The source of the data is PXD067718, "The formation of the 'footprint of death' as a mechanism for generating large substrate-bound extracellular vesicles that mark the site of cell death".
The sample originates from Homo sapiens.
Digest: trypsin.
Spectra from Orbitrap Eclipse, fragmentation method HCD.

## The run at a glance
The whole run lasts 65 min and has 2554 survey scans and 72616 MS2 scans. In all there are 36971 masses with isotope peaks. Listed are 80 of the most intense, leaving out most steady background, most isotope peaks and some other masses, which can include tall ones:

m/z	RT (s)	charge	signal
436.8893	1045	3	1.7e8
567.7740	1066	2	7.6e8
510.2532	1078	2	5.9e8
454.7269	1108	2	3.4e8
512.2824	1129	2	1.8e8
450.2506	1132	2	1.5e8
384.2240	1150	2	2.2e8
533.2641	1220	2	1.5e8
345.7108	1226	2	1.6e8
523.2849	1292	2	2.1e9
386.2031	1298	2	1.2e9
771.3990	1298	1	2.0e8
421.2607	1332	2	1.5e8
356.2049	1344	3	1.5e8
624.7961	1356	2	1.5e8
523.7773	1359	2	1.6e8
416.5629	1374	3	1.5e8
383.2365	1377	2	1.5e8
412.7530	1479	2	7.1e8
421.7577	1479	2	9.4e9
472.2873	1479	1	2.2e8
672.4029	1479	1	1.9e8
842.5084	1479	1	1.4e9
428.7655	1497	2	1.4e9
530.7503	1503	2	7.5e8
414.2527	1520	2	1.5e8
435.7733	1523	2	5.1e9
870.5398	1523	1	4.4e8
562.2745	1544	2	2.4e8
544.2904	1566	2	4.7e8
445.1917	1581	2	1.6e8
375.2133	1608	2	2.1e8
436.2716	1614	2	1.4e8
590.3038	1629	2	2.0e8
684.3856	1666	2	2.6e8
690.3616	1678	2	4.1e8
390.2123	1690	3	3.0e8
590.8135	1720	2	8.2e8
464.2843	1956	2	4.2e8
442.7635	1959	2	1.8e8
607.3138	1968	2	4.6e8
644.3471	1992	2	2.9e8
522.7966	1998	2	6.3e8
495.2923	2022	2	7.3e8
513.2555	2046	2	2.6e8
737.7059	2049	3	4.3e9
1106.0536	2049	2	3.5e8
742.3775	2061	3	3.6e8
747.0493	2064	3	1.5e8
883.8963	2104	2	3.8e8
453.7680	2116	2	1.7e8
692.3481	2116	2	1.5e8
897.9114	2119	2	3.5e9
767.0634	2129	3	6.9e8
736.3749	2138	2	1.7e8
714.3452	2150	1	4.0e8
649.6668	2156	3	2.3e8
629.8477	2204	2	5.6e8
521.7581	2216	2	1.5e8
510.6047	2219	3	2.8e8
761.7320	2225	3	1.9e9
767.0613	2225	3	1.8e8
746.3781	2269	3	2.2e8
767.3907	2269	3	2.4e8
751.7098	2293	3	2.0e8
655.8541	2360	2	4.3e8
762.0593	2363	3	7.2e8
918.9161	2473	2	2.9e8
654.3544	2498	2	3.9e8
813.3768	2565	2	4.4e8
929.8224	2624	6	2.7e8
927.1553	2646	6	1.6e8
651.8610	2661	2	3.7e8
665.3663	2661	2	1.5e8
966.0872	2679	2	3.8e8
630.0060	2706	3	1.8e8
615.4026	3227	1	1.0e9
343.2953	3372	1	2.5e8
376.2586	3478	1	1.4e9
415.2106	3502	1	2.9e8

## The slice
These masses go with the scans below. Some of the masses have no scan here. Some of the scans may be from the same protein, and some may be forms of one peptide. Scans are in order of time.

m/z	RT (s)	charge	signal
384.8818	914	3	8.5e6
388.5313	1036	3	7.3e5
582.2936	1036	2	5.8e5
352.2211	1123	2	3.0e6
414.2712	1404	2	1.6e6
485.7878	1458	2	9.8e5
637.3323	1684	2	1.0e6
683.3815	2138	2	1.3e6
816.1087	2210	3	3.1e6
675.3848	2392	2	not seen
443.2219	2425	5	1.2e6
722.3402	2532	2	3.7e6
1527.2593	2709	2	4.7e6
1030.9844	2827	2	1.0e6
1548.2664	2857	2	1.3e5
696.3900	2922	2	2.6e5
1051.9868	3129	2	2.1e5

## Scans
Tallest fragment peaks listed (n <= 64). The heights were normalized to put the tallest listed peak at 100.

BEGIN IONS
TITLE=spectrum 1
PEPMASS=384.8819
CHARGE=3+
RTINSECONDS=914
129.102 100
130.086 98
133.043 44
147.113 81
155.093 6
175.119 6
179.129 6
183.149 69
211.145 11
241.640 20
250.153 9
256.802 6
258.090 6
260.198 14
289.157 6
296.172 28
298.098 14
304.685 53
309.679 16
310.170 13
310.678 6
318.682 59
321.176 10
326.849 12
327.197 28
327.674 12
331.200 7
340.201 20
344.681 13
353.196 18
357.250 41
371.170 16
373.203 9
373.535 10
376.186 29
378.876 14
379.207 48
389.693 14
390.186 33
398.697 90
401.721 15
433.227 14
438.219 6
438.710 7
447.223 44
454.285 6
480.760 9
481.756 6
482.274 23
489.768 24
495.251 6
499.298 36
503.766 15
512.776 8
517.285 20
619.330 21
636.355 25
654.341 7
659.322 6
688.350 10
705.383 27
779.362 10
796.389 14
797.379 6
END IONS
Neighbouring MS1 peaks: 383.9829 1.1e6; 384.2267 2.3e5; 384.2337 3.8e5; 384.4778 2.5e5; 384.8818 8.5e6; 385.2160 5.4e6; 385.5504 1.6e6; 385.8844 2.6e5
Identified fragments:
147.113 y1 +K
260.198 y2 +I
357.250 y3 +P
179.129 y3++
517.285 y4 +C[+57.0215]
654.341 y5 +H
327.674 y5++
512.776 y8++ +RVD
499.298 b4
250.153 b4++
636.355 b5 +H
318.682 b5++
796.389 b6 +C[+57.0215]
398.697 b6++
447.223 b7++ +P
503.766 b8++ +I
129.102 y1-H2O
130.086 y1-NH3
376.186 y6-H2O++
482.274 b4-NH3
241.640 b4-NH3++
619.330 b5-NH3
309.679 b5-H2O++
310.170 b5-NH3++
779.362 b6-NH3
389.693 b6-H2O++
390.186 b6-NH3++
438.219 b7-H2O++
438.710 b7-NH3++
495.251 b8-NH3++
378.876 prec-H2O+++
379.207 prec-NH3+++
183.149 int. PI-CO
211.145 int. PI
258.090 int. C[+57.0215]P
298.098 int. HC[+57.0215]
133.043 imm(C(cam))
Rank 1: KRVDHC[+57.0215]PIK
Match probability: 0.99
Could also be: none

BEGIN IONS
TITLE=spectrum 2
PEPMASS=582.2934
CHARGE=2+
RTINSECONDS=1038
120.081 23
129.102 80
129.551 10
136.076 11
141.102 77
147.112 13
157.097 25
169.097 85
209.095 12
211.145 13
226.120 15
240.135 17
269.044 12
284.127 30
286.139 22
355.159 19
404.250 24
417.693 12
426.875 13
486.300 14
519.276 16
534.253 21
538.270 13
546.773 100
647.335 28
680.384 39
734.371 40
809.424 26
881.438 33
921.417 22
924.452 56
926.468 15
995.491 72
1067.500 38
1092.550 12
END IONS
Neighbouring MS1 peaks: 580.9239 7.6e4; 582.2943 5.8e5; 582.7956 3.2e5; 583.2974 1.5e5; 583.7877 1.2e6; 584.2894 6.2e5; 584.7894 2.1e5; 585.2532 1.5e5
Identified fragments:
486.300 y4
680.384 y6 +GH
809.424 y7 +E
924.452 y8 +D
995.491 y9 +A
1092.550 y10 +P
546.773 y10++
169.097 b2 +AP
240.135 b3 +A
355.159 b4 +D
417.693 b8++
538.270 y10-NH3++
141.102 a2
211.145 int. PL
Rank 1: APADEGHRPLT
Match probability: 0.99
Could also be: none

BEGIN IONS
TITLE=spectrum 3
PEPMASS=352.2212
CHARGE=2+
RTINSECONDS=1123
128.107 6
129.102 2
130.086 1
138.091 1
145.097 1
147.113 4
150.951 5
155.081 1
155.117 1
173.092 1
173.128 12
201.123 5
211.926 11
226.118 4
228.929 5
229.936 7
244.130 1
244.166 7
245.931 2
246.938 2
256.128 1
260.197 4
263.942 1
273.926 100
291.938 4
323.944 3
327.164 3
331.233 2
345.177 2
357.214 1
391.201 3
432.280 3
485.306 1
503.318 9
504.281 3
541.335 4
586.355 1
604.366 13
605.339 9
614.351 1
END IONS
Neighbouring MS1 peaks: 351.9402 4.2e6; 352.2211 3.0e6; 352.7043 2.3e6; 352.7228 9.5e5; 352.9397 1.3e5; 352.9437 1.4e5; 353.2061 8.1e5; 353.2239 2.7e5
Identified fragments:
147.113 y1 +K
260.197 y2 +L
331.233 y3 +A
432.280 y4 +T
503.318 y5 +A
604.366 y6 +T
201.123 b2 +VT
129.102 y1-H2O
130.086 y1-NH3
485.306 y5-H2O
586.355 y6-H2O
173.128 a2
244.166 a3
226.118 int. ATA-H2O
244.130 int. ATA
345.177 int. TATA
357.214 int. ATAL
Rank 1: VTATALK
Match probability: 0.99
Could also be: none

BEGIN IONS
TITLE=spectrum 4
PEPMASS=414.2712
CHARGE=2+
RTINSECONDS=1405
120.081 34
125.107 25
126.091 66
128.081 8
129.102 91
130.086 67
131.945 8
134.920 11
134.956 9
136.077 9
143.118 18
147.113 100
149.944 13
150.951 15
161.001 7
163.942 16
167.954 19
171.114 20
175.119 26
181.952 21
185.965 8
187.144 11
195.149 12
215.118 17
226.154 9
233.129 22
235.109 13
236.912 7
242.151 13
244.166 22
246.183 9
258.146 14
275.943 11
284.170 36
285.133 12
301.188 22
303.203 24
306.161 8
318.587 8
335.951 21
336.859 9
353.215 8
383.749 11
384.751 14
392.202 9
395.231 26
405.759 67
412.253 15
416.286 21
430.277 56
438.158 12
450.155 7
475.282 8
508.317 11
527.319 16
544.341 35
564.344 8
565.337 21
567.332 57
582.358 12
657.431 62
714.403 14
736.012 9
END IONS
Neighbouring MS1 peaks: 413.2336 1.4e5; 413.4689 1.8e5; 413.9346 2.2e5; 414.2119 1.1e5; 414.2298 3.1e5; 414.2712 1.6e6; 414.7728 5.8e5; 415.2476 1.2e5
Identified fragments:
147.113 y1 +K
246.183 y2 +V
303.203 y3 +G
416.286 y4 +I
544.341 y5 +Q
657.431 y6 +L
171.114 b1 +[+42.0106]-K
412.253 b3 +LQ
582.358 b5 +IG
129.102 y1-H2O
130.086 y1-NH3
527.319 y5-NH3
395.231 b3-NH3
508.317 b4-NH3
564.344 b5-H2O
565.337 b5-NH3
143.118 a1
405.759 prec-NH3++
Rank 1: [+42.0106]-KLQIGVK
Match probability: 0.90
Could also be: none

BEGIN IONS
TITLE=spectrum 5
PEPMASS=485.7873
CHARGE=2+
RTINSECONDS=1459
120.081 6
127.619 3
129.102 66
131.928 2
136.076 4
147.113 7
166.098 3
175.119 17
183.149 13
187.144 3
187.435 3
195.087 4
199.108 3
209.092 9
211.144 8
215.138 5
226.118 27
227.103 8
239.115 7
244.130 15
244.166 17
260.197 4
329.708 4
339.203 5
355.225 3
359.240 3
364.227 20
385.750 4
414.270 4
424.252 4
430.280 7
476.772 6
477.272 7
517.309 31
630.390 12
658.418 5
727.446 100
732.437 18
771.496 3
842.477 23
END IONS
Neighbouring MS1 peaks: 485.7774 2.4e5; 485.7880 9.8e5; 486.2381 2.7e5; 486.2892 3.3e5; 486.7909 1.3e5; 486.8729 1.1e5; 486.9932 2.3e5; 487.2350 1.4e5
Identified fragments:
175.119 y1 +R
359.240 y3 +LA
430.280 y4 +A
517.309 y5 +S
630.390 y6 +L
727.446 y7 +P
364.227 y7++
842.477 y8 +D
244.130 b2 +KD
355.225 y7-H2O++
226.118 b2-H2O
227.103 b2-NH3
477.272 prec-NH3++
183.149 int. PL-CO
211.144 int. PL
Rank 1: KDPLSALAR
Match probability: 0.99
Could also be: none

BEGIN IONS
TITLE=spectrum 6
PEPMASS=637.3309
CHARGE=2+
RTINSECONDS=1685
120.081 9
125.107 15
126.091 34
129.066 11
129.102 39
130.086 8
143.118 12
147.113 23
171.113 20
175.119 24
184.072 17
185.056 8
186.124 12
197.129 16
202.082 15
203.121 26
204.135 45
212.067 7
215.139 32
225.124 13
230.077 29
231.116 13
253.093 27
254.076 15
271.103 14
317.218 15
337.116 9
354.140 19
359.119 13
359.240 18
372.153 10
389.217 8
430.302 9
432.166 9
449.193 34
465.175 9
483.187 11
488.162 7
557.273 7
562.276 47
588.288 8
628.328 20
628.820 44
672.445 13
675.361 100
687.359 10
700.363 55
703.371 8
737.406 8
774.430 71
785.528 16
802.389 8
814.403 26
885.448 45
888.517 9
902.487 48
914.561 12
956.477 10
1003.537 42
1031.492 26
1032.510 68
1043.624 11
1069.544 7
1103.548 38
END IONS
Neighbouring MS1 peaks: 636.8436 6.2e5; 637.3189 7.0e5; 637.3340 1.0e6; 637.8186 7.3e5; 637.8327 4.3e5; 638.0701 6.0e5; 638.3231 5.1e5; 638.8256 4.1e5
Identified fragments:
175.119 y1 +R
359.240 y3 +AL
700.363 y6 +PED
814.403 y7 +N
885.448 y8 +A
1032.510 y9 +F
1103.548 y10 +A
171.113 b1 +[+42.0106]-K
389.217 b3 +AF
225.124 b2-NH3
557.273 b5-NH3
143.118 a1
628.328 prec-H2O++
628.820 prec-NH3++
120.081 imm(F)
Rank 1: [+42.0106]-KAFANPEDALR
Match probability: 0.80
Could also be: K[+42.0106]AFANPEDALR (confidence 0.10)
These differ only in where the modification sits.

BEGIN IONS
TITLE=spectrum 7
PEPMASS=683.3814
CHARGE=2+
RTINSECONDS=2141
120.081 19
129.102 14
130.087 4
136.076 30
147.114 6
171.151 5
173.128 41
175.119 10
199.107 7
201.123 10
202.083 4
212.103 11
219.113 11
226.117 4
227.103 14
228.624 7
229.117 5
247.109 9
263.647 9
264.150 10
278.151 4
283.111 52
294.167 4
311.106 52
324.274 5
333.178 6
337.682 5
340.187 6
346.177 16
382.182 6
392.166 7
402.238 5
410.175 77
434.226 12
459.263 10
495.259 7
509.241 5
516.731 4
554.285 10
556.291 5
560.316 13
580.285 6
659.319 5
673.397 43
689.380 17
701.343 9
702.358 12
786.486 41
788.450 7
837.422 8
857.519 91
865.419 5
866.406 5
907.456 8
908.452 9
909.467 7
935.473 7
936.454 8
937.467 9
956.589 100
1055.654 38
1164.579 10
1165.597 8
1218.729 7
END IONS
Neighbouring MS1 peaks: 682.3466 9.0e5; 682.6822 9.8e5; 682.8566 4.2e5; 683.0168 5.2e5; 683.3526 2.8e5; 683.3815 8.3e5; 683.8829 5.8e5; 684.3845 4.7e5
Identified fragments:
175.119 y1 +R
459.263 y4 +GQV
560.316 y5 +T
673.397 y6 +I
786.486 y7 +I
857.519 y8 +A
956.589 y9 +V
1055.654 y10 +V
1218.729 y11 +Y
311.106 b2 +M[+15.9949]Y
410.175 b3 +V
509.241 b4 +V
580.285 b5 +A
247.109 b2-CH4SO
346.177 b3-CH4SO
392.166 b3-H2O
788.450 b7-H2O
283.111 a2
382.182 a3
136.076 imm(Y)
Rank 1: M[+15.9949]YVVAIITGQVR
Match probability: 0.99
Could also be: none

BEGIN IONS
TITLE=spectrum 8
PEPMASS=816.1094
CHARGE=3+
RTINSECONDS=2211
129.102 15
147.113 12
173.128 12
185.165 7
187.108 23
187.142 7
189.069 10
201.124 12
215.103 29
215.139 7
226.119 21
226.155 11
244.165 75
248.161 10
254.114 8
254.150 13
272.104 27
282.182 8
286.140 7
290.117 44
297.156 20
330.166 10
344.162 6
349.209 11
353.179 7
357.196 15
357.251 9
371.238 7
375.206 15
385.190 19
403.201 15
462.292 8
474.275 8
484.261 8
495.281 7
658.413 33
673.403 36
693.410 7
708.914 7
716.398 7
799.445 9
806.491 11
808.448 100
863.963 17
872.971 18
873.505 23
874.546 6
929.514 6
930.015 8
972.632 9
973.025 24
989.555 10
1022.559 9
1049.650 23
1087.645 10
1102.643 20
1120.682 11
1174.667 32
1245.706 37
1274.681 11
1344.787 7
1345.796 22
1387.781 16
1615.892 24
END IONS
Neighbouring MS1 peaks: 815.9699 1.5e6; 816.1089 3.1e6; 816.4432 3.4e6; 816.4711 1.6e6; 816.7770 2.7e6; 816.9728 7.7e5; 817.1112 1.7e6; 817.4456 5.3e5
Identified fragments:
147.113 y1 +K
248.161 y2 +T
349.209 y3 +T
462.292 y4 +L
658.413 y6 +PV
1087.645 y10
1174.667 y11 +S
1245.706 y12 +A
1615.892 y16
808.448 y16++
872.971 y17++ +E
929.514 y18++ +L
973.025 y19++ +S
1022.559 y20++ +V
189.069 b2 +MG
290.117 b3 +T
403.201 b4 +L
129.102 y1-H2O
799.445 y16-H2O++
863.963 y17-H2O++
272.104 b3-H2O
385.190 b4-H2O
484.261 b5-H2O
375.206 a4
173.128 int. SL-CO
187.108 int. VS
201.124 int. SL
215.139 int. TL
226.155 int. KP
330.166 int. SLE
930.015 y18++ M+1
Rank 1: MGTLVSLEPSSVASDVSKPVLTTK
Match probability: 0.99
Could also be: none
Likely also present: DVAPQAPVHFLVIPK, charge 2, m/z 815.97; its peaks: b2 215.103, y2 244.165, b3 286.140, y3 357.251, y9 1049.650, y10 1120.682, b12 1274.681, y12 1345.796, b13 1387.781

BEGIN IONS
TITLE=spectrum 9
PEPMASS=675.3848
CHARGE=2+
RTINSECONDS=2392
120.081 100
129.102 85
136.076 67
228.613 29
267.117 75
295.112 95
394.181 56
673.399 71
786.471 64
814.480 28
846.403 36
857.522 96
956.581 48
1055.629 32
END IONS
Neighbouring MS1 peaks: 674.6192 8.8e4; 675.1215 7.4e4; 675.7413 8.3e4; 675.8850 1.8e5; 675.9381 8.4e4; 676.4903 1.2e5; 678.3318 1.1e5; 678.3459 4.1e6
Compared with scan 7, the neutral mass is about 15.99 Da lighter. Recurring here: scan 7's y6, y7, y8 and y9. Shifted by that mass: scan 7's b2 to 295.112, b3 to 394.181.
Identified fragments:
673.399 y6
786.471 y7 +I
857.522 y8 +A
956.581 y9 +V
295.112 b2 +MY
394.181 b3 +V
267.117 a2
136.076 imm(Y)
Rank 1: MYVVAIITGQVR
Match probability: 0.90
Could also be: none

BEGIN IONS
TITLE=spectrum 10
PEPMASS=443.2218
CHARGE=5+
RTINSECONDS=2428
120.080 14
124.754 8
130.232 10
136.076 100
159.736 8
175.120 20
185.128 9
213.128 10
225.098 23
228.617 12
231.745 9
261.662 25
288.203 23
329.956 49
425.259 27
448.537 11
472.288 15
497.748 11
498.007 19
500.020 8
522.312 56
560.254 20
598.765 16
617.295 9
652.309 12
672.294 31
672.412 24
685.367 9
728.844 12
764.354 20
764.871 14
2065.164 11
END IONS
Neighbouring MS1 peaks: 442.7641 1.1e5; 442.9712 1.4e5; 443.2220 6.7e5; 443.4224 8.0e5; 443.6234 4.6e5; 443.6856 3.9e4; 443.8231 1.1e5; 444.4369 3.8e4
Identified fragments:
175.120 y1 +R
288.203 y2 +L
425.259 y3 +H
522.312 y4 +P
261.662 y4++
685.367 y5 +Y
225.098 b2 +SH
598.765 b10++
672.294 b11++ +F
448.537 b11+++
728.844 b12++ +I
764.354 b13++ +A
185.128 int. IA
120.080 imm(F)
136.076 imm(Y)
Rank 1: SHHGEHERPEFIAYPHLR
Match probability: 0.99
Could also be: none

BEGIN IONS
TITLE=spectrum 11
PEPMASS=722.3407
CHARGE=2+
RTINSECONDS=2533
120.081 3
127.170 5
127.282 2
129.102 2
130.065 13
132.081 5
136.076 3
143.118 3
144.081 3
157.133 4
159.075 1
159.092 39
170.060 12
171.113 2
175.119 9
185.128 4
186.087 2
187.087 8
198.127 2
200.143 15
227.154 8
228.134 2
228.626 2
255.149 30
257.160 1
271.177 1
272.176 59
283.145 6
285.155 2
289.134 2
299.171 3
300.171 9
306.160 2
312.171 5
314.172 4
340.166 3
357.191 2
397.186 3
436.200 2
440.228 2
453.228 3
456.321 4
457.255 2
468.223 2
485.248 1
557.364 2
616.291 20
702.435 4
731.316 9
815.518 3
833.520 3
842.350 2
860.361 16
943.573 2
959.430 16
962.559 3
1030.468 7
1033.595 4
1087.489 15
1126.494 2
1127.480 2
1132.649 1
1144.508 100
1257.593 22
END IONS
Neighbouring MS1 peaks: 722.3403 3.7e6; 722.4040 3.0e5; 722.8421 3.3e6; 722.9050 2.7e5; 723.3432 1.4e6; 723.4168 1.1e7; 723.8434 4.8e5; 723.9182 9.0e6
Identified fragments:
175.119 y1 +R
306.160 y2 +M
453.228 y3 +F
616.291 y4 +Y
731.316 y5 +D
860.361 y6 +E
959.430 y7 +V
1030.468 y8 +A
1087.489 y9 +G
1144.508 y10 +G
1257.593 y11 +L
300.171 b2 +WL
357.191 b3 +G
485.248 b5 +GA
289.134 y2-NH3
436.200 y3-NH3
842.350 y6-H2O
1126.494 y10-H2O
1127.480 y10-NH3
272.176 a2
457.255 a5
143.118 int. LG-CO
171.113 int. LG
186.087 int. GGA
228.134 int. LGG
285.155 int. GGAV
299.171 int. LGGA
120.081 imm(F)
136.076 imm(Y)
159.092 imm(W)
Rank 1: WLGGAVEDYFMR
Match probability: 0.99
Could also be: none

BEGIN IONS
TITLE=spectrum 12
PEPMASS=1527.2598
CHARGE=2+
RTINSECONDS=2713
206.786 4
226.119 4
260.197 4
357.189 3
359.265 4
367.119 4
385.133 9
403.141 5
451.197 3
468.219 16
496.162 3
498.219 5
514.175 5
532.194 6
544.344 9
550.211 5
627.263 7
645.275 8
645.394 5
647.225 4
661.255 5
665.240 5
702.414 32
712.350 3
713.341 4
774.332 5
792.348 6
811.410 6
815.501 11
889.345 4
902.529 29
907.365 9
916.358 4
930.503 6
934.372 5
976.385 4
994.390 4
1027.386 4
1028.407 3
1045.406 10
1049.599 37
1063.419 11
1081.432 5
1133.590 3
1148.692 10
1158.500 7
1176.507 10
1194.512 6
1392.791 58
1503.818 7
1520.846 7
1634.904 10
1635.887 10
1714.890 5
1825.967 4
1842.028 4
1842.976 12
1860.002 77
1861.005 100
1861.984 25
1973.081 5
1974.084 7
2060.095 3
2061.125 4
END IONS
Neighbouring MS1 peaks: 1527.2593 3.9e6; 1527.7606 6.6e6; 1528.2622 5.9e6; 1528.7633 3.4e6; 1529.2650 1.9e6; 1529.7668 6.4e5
Identified fragments:
260.197 y2 +IK
359.265 y3 +V
544.344 y5 +GQ
645.394 y6 +T
702.414 y7 +G
815.501 y8 +L
902.529 y9 +S
1049.599 y10 +F
1392.791 y13 +PFV
1520.846 y14 +Q
1634.904 y15 +N
1860.002 y17 +PQ
930.503 y17++
1973.081 y18 +L
2060.095 y19 +S
645.275 b6
792.348 b7 +F
907.365 b8 +D
994.390 b9 +S
1081.432 b10 +S
1194.512 b11 +L
1503.818 y14-NH3
1842.976 y17-NH3
498.219 b5-H2O
627.263 b6-H2O
774.332 b7-H2O
976.385 b9-H2O
1063.419 b10-H2O
1176.507 b11-H2O
226.119 int. PQ
468.219 int. PQNQ
1861.005 y17 M+1
1974.084 y18 M+1
Rank 1: LEDGTEFDSSLPQNQPFVFSLGTGQVIK
Match probability: 0.99
Could also be: none

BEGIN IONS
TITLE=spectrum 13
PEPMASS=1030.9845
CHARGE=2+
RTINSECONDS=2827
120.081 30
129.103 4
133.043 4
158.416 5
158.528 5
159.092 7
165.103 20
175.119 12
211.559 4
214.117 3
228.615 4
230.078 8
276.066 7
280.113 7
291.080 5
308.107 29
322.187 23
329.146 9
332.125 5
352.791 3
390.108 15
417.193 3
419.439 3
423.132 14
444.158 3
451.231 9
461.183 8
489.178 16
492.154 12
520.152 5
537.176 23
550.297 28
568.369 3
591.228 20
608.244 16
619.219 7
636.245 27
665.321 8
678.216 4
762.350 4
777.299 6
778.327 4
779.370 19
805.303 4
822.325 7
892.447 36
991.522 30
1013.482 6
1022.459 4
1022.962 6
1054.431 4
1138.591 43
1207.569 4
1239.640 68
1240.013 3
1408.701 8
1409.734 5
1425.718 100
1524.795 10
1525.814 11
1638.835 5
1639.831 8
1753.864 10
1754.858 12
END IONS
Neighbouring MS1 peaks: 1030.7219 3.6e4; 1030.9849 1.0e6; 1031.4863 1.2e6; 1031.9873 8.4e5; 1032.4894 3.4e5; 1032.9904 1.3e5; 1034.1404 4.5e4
Identified fragments:
175.119 y1 +R
322.187 y2 +F
451.231 y3 +E
550.297 y4 +V
665.321 y5 +D
779.370 y6 +N
892.447 y7 +L
991.522 y8 +V
1138.591 y9 +F
1239.640 y10 +T
1425.718 y11 +W
1524.795 y12 +V
1638.835 y13 +N
1753.864 y14 +D
308.107 b2 +FC[+57.0215]
423.132 b3 +D
537.176 b4 +N
636.245 b5 +V
822.325 b6 +W
762.350 y6-NH3
1408.701 y11-NH3
520.152 b4-NH3
619.219 b5-NH3
805.303 b6-NH3
280.113 a2
214.117 int. NV
230.078 int. DN
276.066 int. C[+57.0215]D
329.146 int. DNV
390.108 int. C[+57.0215]DN
489.178 int. C[+57.0215]DNV
120.081 imm(F)
133.043 imm(C(cam))
159.092 imm(W)
1639.831 y13 M+1
1754.858 y14 M+1
Rank 1: FC[+57.0215]DNVWTFVLNDVEFR
Match probability: 0.99
Could also be: none

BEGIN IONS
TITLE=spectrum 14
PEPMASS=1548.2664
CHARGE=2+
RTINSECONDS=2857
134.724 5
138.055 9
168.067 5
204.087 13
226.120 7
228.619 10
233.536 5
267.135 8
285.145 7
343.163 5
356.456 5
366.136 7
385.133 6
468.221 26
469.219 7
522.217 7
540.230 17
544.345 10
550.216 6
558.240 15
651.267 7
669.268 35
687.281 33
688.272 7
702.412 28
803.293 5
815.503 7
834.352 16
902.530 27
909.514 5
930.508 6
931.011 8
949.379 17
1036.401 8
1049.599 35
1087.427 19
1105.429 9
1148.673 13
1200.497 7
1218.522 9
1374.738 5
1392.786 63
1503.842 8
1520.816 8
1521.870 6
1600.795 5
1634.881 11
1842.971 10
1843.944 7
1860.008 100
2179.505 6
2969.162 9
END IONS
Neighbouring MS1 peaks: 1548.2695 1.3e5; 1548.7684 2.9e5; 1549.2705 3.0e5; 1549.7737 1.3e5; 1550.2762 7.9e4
Against scan 12, this peptide measures about 42.01 Da heavier. The peaks in common include scan 12's y7, y8, y9, y10, y13, y15, y17 and y17++. Shifted by that mass: that scan's b6 to 687.281, b7 to 834.352, b8 to 949.379, b9 to 1036.401.
Identified fragments:
544.345 y5
702.412 y7 +GT
815.503 y8 +L
902.530 y9 +S
1049.599 y10 +F
1148.673 y11 +V
1392.786 y13 +PF
1634.881 y15 +NQ
1860.008 y17 +PQ
930.508 y17++
285.145 b2 +[+42.0106]-LE
558.240 b5 +DGT
687.281 b6 +E
834.352 b7 +F
949.379 b8 +D
1036.401 b9 +S
1503.842 y14-NH3
1842.971 y17-NH3
267.135 b2-H2O
540.230 b5-H2O
669.268 b6-H2O
1105.429 b10-H2O
1218.522 b11-H2O
226.120 int. PQ
468.221 int. PQNQ
931.011 y17++ M+1
Rank 1: [+42.0106]-LEDGTEFDSSLPQNQPFVFSLGTGQVIK
Match probability: 0.90
Could also be: none

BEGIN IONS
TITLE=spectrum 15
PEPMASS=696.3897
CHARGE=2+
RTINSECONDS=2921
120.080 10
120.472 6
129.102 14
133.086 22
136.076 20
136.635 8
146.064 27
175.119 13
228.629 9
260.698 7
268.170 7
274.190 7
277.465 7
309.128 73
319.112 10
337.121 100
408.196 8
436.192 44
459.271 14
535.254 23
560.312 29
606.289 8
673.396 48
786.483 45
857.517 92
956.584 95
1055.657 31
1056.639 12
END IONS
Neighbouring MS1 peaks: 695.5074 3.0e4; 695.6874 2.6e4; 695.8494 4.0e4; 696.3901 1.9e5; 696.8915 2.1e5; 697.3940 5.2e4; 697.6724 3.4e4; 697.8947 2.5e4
Against scan 9, the neutral mass is about 42.01 Da heavier. The peaks in common include scan 9's y6, y7, y8 and y9. Shifted by that mass: that scan's b2 to 337.121, b3 to 436.192.
Identified fragments:
175.119 y1 +R
274.190 y2 +V
459.271 y4 +GQ
560.312 y5 +T
673.396 y6 +I
786.483 y7 +I
857.517 y8 +A
956.584 y9 +V
1055.657 y10 +V
337.121 b2 +[+42.0106]-MY
436.192 b3 +V
535.254 b4 +V
606.289 b5 +A
319.112 b2-H2O
146.064 a1
309.128 a2
408.196 a3
136.076 imm(Y)
Rank 1: [+42.0106]-MYVVAIITGQVR
Match probability: 0.85
Could also be: none

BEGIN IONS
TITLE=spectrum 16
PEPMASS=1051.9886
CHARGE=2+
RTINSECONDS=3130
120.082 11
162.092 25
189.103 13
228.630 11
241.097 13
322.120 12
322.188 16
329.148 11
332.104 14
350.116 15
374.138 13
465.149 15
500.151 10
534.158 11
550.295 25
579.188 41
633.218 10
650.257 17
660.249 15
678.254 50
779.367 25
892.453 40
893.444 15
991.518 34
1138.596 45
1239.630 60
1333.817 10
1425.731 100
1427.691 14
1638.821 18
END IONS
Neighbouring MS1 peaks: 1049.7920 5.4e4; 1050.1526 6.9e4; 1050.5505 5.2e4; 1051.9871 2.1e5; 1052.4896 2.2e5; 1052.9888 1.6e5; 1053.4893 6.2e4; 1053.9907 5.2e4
Compared with scan 13, this peptide measures about 42.01 Da heavier. Shared peaks include that scan's y4, y6, y7, y8, y9, y10, y11 and y13. Moved by the same mass: that scan's b2 to 350.116, b3 to 465.149, b4 to 579.188, b5 to 678.254.
Identified fragments:
322.188 y2 +FR
550.295 y4 +VE
779.367 y6 +ND
892.453 y7 +L
991.518 y8 +V
1138.596 y9 +F
1239.630 y10 +T
1425.731 y11 +W
1638.821 y13 +NV
350.116 b2 +[+42.0106]-FC[+57.0215]
465.149 b3 +D
579.188 b4 +N
678.254 b5 +V
332.104 b2-H2O
660.249 b5-H2O
162.092 a1
322.120 a2
650.257 a5
329.148 int. DNV
120.082 imm(F)
Rank 1: [+42.0106]-FC[+57.0215]DNVWTFVLNDVEFR
Match probability: 0.90
Could also be: none

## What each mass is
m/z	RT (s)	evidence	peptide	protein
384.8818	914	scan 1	KRVDHC[+57.0215]PIK	FKBP2
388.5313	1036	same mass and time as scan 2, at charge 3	APADEGHRPLT	SMIM13
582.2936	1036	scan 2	APADEGHRPLT	SMIM13
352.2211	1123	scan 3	VTATALK	TSR2
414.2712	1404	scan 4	[+42.0106]-KLQIGVK	FKBP2
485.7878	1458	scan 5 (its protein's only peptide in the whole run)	KDPLSALAR	SPECC1L (rests on one peptide)
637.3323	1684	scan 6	[+42.0106]-KAFANPEDALR (site uncertain)	PTGES
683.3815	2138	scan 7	M[+15.9949]YVVAIITGQVR	PTGES
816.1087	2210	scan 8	MGTLVSLEPSSVASDVSKPVLTTK	PSMG3
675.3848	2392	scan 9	MYVVAIITGQVR	PTGES
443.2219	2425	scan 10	SHHGEHERPEFIAYPHLR	COX6A1
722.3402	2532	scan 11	WLGGAVEDYFMR	TSR2
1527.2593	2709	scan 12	LEDGTEFDSSLPQNQPFVFSLGTGQVIK	FKBP2
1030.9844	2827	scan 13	FC[+57.0215]DNVWTFVLNDVEFR	GTF2A2
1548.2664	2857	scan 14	[+42.0106]-LEDGTEFDSSLPQNQPFVFSLGTGQVIK	FKBP2
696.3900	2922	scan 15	[+42.0106]-MYVVAIITGQVR	PTGES
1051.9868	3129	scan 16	[+42.0106]-FC[+57.0215]DNVWTFVLNDVEFR	GTF2A2

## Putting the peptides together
- Scans 1, 4, 12 and 14: 3 peptides of Peptidyl-prolyl cis-trans isomerase FKBP2 (FKBP2, P26885). These scans cover residues 30-45 and 60-87 of its 142 residues.
- Scans 3 and 11: 2 peptides of Pre-rRNA-processing protein TSR2 homolog (TSR2, Q969E8). These scans cover residues 45-56 and 122-128 of its 191 residues.
- Scans 6, 7, 9 and 15: 2 peptides of Prostaglandin E synthase (PTGES, O14684). These scans cover residues 27-38 and 42-52 of its 152 residues.